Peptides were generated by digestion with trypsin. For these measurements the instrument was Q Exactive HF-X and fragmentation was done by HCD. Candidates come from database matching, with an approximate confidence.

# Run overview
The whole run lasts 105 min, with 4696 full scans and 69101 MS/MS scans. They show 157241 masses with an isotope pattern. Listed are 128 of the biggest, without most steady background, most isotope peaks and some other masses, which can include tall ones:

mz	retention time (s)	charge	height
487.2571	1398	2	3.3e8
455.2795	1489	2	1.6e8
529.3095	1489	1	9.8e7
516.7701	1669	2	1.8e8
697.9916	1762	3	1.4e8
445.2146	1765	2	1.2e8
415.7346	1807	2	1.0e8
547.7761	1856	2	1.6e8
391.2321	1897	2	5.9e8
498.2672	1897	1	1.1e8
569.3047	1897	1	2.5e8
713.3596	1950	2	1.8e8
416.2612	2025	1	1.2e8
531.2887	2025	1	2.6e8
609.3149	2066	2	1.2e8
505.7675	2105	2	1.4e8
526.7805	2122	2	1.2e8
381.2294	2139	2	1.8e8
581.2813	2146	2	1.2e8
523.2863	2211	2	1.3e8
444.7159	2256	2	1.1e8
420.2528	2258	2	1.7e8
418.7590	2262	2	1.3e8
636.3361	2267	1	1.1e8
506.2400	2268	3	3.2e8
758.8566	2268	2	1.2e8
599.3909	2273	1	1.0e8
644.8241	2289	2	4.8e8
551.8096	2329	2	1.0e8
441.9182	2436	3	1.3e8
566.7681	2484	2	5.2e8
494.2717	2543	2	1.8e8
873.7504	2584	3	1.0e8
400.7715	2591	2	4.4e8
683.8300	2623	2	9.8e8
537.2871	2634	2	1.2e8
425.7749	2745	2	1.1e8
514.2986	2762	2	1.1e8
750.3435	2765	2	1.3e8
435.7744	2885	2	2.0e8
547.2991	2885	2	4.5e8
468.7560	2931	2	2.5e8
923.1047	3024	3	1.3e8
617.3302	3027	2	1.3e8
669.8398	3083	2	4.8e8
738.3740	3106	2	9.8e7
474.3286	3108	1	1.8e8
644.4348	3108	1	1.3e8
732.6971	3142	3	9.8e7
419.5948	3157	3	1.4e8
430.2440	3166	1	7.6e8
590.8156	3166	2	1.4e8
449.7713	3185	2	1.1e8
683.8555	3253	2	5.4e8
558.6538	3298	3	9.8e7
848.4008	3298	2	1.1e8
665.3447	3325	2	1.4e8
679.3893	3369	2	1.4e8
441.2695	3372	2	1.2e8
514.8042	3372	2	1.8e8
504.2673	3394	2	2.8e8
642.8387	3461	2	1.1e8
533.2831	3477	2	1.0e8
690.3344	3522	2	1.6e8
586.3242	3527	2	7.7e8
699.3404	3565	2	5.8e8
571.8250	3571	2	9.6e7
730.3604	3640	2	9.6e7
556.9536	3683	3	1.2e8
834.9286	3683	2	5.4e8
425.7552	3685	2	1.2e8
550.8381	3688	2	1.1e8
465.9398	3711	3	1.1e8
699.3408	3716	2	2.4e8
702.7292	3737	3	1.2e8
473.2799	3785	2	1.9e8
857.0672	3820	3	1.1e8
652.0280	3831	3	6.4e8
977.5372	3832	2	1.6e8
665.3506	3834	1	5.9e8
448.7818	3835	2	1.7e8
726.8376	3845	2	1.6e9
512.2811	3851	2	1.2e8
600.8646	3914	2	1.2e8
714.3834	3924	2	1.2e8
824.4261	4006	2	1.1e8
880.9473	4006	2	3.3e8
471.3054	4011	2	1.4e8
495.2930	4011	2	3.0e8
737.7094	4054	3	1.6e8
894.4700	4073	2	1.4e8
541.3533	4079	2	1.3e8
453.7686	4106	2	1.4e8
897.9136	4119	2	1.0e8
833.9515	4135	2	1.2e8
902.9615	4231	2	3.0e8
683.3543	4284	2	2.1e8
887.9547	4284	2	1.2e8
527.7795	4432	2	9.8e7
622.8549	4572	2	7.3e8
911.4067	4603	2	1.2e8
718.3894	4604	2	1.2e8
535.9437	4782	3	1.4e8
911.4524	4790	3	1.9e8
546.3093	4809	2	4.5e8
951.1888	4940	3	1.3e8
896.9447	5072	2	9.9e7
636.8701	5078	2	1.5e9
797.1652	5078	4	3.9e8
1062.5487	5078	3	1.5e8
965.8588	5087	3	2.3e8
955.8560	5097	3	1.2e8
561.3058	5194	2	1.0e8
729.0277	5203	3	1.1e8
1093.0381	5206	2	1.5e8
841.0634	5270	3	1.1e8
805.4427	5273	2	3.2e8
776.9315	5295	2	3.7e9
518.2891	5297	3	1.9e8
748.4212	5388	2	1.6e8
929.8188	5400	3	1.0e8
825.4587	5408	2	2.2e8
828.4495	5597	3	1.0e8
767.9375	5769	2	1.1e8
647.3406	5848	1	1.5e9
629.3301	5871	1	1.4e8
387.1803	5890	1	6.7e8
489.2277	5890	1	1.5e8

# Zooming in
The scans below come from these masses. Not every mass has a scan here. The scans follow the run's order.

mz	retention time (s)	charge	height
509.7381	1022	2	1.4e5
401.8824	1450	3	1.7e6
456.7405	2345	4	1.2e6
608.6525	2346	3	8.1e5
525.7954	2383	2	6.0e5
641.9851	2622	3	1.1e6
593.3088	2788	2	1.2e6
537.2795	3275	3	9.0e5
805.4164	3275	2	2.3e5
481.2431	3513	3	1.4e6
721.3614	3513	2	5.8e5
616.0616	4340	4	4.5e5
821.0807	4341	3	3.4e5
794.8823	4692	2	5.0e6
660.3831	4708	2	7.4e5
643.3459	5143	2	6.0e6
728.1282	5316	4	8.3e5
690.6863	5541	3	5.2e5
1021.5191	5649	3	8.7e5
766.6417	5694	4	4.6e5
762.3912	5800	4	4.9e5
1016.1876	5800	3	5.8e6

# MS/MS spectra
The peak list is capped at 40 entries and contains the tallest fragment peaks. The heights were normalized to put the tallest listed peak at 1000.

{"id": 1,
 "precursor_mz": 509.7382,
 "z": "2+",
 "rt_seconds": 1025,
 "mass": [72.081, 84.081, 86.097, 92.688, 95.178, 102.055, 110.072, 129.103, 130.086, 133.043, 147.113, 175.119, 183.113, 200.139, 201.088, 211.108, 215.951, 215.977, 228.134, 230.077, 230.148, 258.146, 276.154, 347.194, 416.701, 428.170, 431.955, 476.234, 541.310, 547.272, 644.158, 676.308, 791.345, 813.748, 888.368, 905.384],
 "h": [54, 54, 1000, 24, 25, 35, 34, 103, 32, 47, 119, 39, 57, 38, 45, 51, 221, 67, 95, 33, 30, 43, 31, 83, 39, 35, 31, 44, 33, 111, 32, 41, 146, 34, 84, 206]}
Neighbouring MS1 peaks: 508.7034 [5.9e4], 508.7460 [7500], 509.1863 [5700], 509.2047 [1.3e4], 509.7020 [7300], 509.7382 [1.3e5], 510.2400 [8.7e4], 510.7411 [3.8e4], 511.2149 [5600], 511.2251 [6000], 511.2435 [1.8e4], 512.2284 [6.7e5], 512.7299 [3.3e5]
Annotation:
147.113: y1
276.154: y2
347.194: y3
476.234: y4
547.272: y5
676.308: y6
791.345: y7
905.384: y8
228.134: b2
129.103: y1-H2O
130.086: y1-NH3
258.146: y2-H2O
888.368: y8-NH3
211.108: b2-NH3
200.139: a2
201.088: internal EA
230.077: internal ND
84.081: imm(K-NH3)
86.097: imm(L/I)
102.055: imm(E)
Ranked matches:
#1 INDEAEAEK	0.99

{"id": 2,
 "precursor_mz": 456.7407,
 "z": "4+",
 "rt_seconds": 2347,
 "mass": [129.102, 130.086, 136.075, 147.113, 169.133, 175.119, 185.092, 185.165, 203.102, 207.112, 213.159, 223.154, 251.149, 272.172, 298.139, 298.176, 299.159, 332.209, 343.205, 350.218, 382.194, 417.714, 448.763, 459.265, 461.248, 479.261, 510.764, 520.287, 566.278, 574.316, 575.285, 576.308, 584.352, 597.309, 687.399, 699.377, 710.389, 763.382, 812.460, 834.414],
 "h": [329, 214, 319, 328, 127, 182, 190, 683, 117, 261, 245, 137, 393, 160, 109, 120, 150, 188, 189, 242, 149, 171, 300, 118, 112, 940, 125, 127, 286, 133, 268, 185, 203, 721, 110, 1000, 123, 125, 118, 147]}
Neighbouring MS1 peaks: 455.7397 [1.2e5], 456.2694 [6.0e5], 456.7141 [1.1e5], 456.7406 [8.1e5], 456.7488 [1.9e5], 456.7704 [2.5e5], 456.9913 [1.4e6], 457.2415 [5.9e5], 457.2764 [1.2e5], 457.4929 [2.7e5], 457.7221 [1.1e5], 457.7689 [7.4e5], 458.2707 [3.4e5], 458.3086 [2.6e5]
Annotation:
147.113: y1
763.382: y6
382.194: y6++
834.414: y7
417.714: y7++
510.764: y9++
575.285: y10++
251.149: b2
350.218: b3
479.261: b4
576.308: b5
129.102: y1-H2O
130.086: y1-NH3
566.278: y10-H2O++
332.209: b3-H2O
461.248: b4-H2O
223.154: a2
Ranked matches:
#1 HLVEPVESVAHDQHVK	0.99

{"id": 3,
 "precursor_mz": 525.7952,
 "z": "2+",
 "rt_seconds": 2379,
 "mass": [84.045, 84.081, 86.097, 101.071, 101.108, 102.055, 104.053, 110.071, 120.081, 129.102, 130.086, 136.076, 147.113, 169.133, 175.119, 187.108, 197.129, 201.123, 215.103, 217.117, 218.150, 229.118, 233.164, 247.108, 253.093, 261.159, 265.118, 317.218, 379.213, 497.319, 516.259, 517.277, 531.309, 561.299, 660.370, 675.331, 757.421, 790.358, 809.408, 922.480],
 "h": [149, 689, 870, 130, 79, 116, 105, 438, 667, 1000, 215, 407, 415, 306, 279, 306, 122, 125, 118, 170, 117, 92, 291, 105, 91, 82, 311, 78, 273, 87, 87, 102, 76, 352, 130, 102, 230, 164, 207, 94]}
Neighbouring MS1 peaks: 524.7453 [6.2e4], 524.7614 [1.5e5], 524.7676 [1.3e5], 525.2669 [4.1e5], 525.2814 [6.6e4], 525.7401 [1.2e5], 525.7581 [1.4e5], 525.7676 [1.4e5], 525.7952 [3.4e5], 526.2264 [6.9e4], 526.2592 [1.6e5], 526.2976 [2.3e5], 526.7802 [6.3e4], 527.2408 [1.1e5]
Annotation:
147.113: y1
218.150: y2
317.218: y3
531.309: y5
809.408: y7
922.480: y8
129.102: y1-H2O
130.086: y1-NH3
201.123: y2-NH3
101.108: a1
517.277: parent-NH3++
84.081: imm(K-NH3)
86.097: imm(L/I)
136.076: imm(Y)
Ranked matches:
#1 KLYDVDVAK	0.99

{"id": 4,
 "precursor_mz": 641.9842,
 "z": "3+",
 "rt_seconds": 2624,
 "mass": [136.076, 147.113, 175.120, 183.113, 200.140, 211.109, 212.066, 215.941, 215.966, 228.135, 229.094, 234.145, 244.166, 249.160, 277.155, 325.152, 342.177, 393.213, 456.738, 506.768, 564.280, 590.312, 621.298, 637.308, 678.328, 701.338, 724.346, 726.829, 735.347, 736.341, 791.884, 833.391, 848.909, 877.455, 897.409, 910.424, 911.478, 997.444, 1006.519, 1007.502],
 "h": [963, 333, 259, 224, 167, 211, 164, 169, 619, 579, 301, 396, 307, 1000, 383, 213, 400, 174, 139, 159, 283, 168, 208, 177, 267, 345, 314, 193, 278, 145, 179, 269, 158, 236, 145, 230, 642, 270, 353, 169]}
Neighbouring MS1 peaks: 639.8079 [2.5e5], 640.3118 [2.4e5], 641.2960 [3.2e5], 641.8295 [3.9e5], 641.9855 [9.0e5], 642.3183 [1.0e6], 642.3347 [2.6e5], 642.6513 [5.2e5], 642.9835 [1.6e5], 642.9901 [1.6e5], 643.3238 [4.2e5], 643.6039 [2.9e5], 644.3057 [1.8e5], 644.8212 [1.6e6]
Annotation:
147.113: y1
234.145: y2
564.280: y5
701.338: y6
911.478: y8
506.768: y9++
621.298: y12++
678.328: y13++
735.347: y14++
791.884: y15++
848.909: y16++
228.135: b2
342.177: b3
726.829: y14-NH3++
897.409: y17-NH3++
211.109: b2-NH3
325.152: b3-NH3
200.140: a2
229.094: internal NN
Ranked matches:
#1 INNLNNGGDTPLHC(cam)AVSK	0.99

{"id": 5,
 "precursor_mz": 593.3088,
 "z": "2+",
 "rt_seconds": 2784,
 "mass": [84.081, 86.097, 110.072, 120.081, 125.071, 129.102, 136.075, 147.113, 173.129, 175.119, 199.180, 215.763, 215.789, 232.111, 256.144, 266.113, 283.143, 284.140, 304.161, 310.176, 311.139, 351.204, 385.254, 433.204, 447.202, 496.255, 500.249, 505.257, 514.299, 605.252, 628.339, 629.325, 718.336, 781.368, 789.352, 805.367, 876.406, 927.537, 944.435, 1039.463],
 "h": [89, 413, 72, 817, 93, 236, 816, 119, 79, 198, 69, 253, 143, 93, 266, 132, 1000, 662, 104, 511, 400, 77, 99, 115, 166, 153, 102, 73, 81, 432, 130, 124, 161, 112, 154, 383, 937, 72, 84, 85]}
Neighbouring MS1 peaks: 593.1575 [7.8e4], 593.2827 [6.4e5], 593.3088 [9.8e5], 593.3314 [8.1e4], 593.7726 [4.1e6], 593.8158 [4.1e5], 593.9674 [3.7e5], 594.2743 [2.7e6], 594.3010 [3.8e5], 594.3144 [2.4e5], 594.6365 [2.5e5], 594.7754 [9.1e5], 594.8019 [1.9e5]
Annotation: -
Ranked matches: unidentified
A peptide near this m/z would explain some peaks: FYASIGDEER/2 at m/z 593.77, with y1 175.119, y2 304.161, b2 311.139, y3 433.204, y5 605.252, y6 718.336, y7 805.367, y8 876.406, y9 1039.463

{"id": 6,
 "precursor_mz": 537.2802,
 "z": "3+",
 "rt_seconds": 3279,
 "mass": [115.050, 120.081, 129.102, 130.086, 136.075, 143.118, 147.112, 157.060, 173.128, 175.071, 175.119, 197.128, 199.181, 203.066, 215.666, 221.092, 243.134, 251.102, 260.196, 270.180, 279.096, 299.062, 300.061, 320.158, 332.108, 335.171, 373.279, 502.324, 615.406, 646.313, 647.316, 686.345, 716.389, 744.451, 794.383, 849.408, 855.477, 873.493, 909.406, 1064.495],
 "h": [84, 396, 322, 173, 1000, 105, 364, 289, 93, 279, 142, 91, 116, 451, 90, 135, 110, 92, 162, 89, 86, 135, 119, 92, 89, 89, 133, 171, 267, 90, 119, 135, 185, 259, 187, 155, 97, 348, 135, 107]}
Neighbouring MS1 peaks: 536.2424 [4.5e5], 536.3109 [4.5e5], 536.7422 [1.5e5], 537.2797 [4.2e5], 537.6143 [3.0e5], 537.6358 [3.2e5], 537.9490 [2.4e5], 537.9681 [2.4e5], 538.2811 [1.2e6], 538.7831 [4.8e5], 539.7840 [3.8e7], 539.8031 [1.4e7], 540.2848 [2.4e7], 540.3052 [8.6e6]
Annotation:
147.112: y1
686.345: y6
849.408: y7
1064.495: y9
221.092: b2
320.158: b3
129.102: y1-H2O
130.086: y1-NH3
270.180: internal GVL
136.075: imm(Y)
Ranked matches:
#1 YGVLLSQYSEVHSK	0.90

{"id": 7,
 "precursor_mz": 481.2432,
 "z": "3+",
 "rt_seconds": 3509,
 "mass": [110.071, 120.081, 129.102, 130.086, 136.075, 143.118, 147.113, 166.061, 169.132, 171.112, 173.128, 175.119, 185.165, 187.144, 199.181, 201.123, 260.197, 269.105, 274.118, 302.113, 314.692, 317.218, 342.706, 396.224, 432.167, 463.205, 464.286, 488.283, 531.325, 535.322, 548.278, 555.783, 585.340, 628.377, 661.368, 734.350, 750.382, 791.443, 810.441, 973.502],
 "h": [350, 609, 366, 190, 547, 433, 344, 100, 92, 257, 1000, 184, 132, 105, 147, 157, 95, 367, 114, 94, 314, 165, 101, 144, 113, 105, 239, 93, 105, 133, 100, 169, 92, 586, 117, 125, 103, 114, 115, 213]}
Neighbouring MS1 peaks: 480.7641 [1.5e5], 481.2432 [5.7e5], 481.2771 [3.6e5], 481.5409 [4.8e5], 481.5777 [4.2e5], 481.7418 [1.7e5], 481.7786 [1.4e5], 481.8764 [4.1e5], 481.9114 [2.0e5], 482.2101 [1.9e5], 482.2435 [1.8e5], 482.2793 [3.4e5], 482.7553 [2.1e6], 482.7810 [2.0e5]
Annotation:
147.113: y1
260.197: y2
317.218: y3
464.286: y4
535.322: y5
810.441: y8
973.502: y9
555.783: y10++
201.123: b2
129.102: y1-H2O
130.086: y1-NH3
173.128: a2
143.118: internal GI-CO
171.112: internal GI
269.105: internal MH
432.167: internal MHY
110.071: imm(H)
120.081: imm(F)
136.075: imm(Y)
Ranked matches:
#1 SLMHYSSTAFGIK	0.99

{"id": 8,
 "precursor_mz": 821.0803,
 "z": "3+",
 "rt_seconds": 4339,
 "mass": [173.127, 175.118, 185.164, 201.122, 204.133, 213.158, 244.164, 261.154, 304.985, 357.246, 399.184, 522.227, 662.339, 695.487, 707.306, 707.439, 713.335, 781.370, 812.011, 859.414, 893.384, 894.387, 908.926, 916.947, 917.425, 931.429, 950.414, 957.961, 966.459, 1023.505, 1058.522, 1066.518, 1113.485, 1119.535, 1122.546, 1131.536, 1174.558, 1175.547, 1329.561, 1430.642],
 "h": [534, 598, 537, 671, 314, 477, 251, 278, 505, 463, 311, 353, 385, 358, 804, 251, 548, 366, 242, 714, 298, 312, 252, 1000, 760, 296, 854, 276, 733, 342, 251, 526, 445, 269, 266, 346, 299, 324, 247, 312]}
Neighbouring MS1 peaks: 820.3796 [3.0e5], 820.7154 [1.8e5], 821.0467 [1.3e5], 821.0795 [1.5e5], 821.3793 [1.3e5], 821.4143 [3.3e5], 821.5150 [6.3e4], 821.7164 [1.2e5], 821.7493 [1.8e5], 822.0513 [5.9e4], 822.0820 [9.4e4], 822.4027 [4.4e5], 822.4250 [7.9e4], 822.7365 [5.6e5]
Annotation:
204.133: y2
662.339: y6
1119.535: y10
781.370: y14++
859.414: y16++
916.947: y17++
966.459: y18++
1066.518: y20++
1174.558: y22++
201.122: b2
1058.522: b11
957.961: y18-NH3++
1122.546: y21-NH3++
399.184: b4-H2O
713.335: b14-H2O++
173.127: a2
Ranked matches:
#1 LSESLVN(deam)GVASHFTQLDTNKDGK	0.90

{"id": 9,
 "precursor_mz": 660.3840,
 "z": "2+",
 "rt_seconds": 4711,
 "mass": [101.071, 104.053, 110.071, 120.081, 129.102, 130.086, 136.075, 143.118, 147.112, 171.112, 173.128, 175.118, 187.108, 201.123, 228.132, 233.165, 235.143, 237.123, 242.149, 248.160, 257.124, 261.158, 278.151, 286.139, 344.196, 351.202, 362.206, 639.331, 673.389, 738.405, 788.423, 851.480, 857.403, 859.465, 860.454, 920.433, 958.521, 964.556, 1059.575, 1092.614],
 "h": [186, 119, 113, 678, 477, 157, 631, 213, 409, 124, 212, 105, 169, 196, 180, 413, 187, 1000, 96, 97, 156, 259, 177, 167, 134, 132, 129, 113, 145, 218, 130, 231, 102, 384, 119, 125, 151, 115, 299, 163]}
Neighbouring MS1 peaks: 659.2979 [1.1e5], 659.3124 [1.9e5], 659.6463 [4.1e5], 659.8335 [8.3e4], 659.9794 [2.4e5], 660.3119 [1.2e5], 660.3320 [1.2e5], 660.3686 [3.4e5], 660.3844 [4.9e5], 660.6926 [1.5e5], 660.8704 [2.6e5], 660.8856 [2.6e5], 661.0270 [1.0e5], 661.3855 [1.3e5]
Annotation:
147.112: y1
248.160: y2
639.331: y5
738.405: y6
851.480: y7
964.556: y8
1092.614: y10
228.132: b3
129.102: y1-H2O
130.086: y1-NH3
101.071: a2
242.149: internal GAI
136.075: imm(Y)
Ranked matches:
#1 GAVGAILVYDITK	0.99
Apparently also in the isolation window: FLTVADQLLSGR/2 at m/z 660.37, with y1 175.118, b2 261.158, b3 362.206, y7 788.423, y9 958.521, y10 1059.575

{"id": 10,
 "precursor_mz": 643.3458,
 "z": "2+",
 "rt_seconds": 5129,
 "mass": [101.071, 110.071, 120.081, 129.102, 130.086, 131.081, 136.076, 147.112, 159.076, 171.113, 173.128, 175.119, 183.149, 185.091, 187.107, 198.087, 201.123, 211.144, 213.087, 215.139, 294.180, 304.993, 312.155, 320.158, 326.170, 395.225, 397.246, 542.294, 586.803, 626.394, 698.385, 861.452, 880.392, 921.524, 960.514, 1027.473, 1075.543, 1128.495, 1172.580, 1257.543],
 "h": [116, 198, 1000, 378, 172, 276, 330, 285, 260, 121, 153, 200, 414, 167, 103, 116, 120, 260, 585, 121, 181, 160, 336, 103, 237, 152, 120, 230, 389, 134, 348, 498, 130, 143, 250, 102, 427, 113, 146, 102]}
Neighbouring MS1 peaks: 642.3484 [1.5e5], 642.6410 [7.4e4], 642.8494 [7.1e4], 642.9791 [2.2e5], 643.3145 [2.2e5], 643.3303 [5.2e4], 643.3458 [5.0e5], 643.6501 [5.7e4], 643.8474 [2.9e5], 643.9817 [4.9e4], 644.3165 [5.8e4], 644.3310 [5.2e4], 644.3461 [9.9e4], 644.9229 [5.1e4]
Annotation:
147.112: y1
294.180: y2
395.225: y3
542.294: y4
698.385: y6
861.452: y7
960.514: y8
1075.543: y9
586.803: y10++
211.144: b2
326.170: b3
129.102: y1-H2O
130.086: y1-NH3
183.149: a2
185.091: internal PD-CO
213.087: internal PD
312.155: internal PDV
320.158: internal VYG
120.081: imm(F)
136.076: imm(Y)
Ranked matches:
#1 LPDVYGVFTFK	0.99

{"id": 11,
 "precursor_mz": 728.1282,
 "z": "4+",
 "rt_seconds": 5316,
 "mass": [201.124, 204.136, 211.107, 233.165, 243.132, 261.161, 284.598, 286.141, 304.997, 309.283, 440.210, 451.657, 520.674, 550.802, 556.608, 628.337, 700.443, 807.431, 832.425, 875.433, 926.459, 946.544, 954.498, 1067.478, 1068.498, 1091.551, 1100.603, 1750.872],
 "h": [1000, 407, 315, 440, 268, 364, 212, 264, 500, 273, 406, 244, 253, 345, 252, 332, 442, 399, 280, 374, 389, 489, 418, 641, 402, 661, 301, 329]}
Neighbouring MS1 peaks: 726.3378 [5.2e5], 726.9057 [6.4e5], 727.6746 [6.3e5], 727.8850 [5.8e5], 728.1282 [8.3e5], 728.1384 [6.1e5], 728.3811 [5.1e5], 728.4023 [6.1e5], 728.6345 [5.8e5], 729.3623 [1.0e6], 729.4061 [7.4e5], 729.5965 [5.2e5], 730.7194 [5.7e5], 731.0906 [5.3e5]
Annotation:
204.136: y2
946.544: y10
875.433: y17++
1091.551: y21++
286.141: b3
628.337: b7
211.107: b2-H2O
440.210: b5-H2O
201.124: a2
Ranked matches:
#1 EVGATLGVPVHVFGTETHMTAVVGMALGK isolated at M+1	0.60

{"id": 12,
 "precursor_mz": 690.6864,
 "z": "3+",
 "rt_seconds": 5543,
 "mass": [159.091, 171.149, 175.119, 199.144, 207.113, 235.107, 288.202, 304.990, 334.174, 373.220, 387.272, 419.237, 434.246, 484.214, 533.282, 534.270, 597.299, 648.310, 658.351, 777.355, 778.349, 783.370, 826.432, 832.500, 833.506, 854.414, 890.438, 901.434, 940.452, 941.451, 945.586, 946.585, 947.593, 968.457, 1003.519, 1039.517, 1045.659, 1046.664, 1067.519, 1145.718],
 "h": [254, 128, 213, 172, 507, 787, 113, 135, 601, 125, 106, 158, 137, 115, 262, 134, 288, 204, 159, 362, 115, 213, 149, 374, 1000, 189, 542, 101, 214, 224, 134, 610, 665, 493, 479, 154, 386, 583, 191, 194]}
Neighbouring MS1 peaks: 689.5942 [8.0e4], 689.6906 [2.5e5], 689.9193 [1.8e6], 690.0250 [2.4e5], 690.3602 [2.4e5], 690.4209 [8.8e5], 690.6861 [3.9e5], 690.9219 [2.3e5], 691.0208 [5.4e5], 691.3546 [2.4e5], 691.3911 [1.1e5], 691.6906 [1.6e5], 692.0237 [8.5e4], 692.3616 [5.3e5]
Annotation:
175.119: y1
419.237: y3
533.282: y4
648.310: y5
777.355: y6
890.438: y7
1003.519: y8
484.214: b4
597.299: b5
783.370: b6
854.414: b7
968.457: b8
1067.519: b9
534.270: b9++
159.091: imm(W)
Ranked matches:
#1 RDPDLWANVLLEDNPFR	0.99

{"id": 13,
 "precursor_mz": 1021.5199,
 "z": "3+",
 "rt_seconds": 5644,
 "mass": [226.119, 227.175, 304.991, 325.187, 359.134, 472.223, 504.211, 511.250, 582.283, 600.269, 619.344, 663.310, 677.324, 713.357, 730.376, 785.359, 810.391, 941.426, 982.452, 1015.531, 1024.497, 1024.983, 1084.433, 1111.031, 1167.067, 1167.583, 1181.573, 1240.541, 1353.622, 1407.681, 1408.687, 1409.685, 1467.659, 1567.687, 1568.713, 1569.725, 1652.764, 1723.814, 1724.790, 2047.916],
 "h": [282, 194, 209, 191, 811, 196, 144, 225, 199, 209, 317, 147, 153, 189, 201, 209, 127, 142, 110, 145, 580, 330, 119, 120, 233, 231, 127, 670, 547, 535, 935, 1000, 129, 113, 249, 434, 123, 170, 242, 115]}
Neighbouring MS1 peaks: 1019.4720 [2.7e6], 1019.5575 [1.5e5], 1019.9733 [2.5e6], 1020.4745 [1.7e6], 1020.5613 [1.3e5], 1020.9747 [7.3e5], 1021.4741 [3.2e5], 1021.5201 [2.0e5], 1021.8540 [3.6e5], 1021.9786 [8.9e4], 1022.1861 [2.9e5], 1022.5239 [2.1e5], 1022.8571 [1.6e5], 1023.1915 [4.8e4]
Annotation:
663.310: y5
810.391: y6
941.426: y7
1240.541: y10
1353.622: y11
677.324: y11++
1652.764: y14
1723.814: y15
1024.497: y18++
1167.067: y21++
227.175: b2
730.376: b6
1015.531: b9
1409.685: y25-H2O++
600.269: b5-NH3
713.357: b6-NH3
226.119: internal PQ
325.187: internal PQV
504.211: internal LEM(ox)N
511.250: internal PQVAD
582.283: internal PQVADA
Ranked matches:
#1 LLEM(ox)NLLTAPQVADAILGNQMFTHYDK	0.90

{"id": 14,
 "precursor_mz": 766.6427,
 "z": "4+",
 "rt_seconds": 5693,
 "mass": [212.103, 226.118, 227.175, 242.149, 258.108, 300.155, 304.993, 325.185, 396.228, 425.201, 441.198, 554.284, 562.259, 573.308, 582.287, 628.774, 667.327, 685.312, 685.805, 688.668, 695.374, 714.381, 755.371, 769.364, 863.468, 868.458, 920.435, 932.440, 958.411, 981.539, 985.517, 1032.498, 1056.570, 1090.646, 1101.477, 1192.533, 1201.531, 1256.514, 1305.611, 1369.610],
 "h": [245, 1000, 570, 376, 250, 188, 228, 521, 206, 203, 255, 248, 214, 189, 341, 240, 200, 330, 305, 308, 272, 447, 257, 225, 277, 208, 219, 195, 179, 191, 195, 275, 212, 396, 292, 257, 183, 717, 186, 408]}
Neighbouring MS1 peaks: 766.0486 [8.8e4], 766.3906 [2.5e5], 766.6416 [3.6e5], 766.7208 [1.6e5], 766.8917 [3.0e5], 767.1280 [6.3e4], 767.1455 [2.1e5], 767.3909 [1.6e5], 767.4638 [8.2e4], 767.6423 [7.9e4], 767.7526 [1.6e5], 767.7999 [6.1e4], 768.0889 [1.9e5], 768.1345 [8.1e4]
Annotation:
425.201: y3
562.259: y4
1256.514: y10
628.774: y10++
1369.610: y11
685.312: y11++
1032.498: y18++
688.668: y18+++
227.175: b2
714.381: b6
1192.533: y10-CH4SO
1305.611: y11-CH4SO
981.539: b9-H2O
258.108: internal ADA
300.155: internal DAI
325.185: internal PQV
582.287: internal PQVADA
Ranked matches:
#1 LLEMNLLTAPQVADAILGNQM(ox)FTHYDK isolated at M+1	0.90

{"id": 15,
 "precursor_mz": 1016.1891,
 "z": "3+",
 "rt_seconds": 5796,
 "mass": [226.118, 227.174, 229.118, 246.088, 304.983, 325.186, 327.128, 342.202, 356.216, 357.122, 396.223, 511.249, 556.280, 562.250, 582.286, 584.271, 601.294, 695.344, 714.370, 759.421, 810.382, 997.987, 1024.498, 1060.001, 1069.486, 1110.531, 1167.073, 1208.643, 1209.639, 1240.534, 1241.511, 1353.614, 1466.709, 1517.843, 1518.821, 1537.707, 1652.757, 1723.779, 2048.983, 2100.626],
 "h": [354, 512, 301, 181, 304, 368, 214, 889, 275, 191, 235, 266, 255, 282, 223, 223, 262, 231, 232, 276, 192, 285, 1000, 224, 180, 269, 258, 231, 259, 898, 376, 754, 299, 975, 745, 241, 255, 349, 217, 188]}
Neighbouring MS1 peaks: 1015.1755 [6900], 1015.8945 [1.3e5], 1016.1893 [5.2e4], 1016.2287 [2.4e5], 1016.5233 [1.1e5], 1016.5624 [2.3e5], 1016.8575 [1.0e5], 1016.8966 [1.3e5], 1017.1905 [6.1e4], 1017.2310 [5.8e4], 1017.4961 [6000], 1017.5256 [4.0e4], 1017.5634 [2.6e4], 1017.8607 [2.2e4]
Relative to scan 13, this peptide measures about 15.99 Da lighter. Recurring here: that scan's b2, y6, y10, y11, y14, y15, y18++ and y21++. Shifted by that mass: scan 13's b6 to 714.370.
Annotation:
562.250: y4
810.382: y6
1069.486: y8
1240.534: y10
1353.614: y11
1466.709: y12
1537.707: y13
1652.757: y14
1723.779: y15
1024.498: y18++
1060.001: y19++
1110.531: y20++
1167.073: y21++
227.174: b2
356.216: b3
601.294: b5
714.370: b6
584.271: b5-NH3
226.118: internal PQ
246.088: internal MN
325.186: internal PQV
396.223: internal APQV
511.249: internal PQVAD
582.286: internal PQVADA
Ranked matches:
#1 LLEMNLLTAPQVADAILGNQMFTHYDK	0.99

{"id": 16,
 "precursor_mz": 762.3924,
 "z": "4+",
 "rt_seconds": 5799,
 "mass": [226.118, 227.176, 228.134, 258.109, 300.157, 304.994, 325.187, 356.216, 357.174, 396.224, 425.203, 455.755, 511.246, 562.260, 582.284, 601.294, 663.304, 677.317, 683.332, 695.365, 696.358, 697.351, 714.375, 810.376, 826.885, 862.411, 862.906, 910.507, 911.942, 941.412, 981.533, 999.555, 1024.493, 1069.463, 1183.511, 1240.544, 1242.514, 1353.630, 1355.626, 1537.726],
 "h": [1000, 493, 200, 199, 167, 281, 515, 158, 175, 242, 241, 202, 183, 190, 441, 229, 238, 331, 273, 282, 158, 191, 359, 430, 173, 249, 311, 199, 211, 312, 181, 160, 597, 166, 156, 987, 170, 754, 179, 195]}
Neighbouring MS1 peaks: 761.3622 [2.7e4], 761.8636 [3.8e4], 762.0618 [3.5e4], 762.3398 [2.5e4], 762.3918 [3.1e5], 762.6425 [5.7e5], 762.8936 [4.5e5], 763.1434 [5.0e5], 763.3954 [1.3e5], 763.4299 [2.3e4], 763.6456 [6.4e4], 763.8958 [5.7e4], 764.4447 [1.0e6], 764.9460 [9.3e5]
Same neutral mass as scan 15, at another charge and at about the same time. Shared peaks include scan 15's b6, y4, y6, y8, y10, y11, y13 and y18++.
Annotation:
425.203: y3
562.260: y4
663.304: y5
810.376: y6
941.412: y7
1069.463: y8
1183.511: y9
1240.544: y10
1353.630: y11
677.317: y11++
1537.726: y13
826.885: y14++
862.411: y15++
911.942: y16++
1024.493: y18++
683.332: y18+++
227.176: b2
356.216: b3
601.294: b5
714.375: b6
999.555: b9
697.351: b6-NH3
910.507: b8-H2O
981.533: b9-H2O
226.118: internal PQ
228.134: internal NL
258.109: internal ADA
300.157: internal DAI
325.187: internal PQV
357.174: internal VADA
396.224: internal APQV
511.246: internal PQVAD
582.284: internal PQVADA
862.906: y15++ M+1
Ranked matches:
#1 LLEMNLLTAPQVADAILGNQMFTHYDK	0.99

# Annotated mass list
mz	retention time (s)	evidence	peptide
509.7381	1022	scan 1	INDEAEAEK
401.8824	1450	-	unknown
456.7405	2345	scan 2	HLVEPVESVAHDQHVK
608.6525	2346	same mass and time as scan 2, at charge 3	HLVEPVESVAHDQHVK
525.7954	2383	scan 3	KLYDVDVAK
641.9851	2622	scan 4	INNLNNGGDTPLHC(cam)AVSK
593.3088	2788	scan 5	unknown
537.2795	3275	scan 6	YGVLLSQYSEVHSK
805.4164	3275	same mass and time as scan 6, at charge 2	YGVLLSQYSEVHSK
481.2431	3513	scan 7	SLMHYSSTAFGIK
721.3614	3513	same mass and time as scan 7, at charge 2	SLMHYSSTAFGIK
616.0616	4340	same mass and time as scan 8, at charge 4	LSESLVN(deam)GVASHFTQLDTNKDGK
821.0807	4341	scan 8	LSESLVN(deam)GVASHFTQLDTNKDGK
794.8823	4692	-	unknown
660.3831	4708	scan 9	GAVGAILVYDITK
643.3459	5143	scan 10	LPDVYGVFTFK
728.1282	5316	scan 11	EVGATLGVPVHVFGTETHMTAVVGMALGK isolated at M+1 (uncertain)
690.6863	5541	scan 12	RDPDLWANVLLEDNPFR
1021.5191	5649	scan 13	LLEM(ox)NLLTAPQVADAILGNQMFTHYDK
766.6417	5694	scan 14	LLEMNLLTAPQVADAILGNQM(ox)FTHYDK isolated at M+1
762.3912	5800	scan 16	LLEMNLLTAPQVADAILGNQMFTHYDK
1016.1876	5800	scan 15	LLEMNLLTAPQVADAILGNQMFTHYDK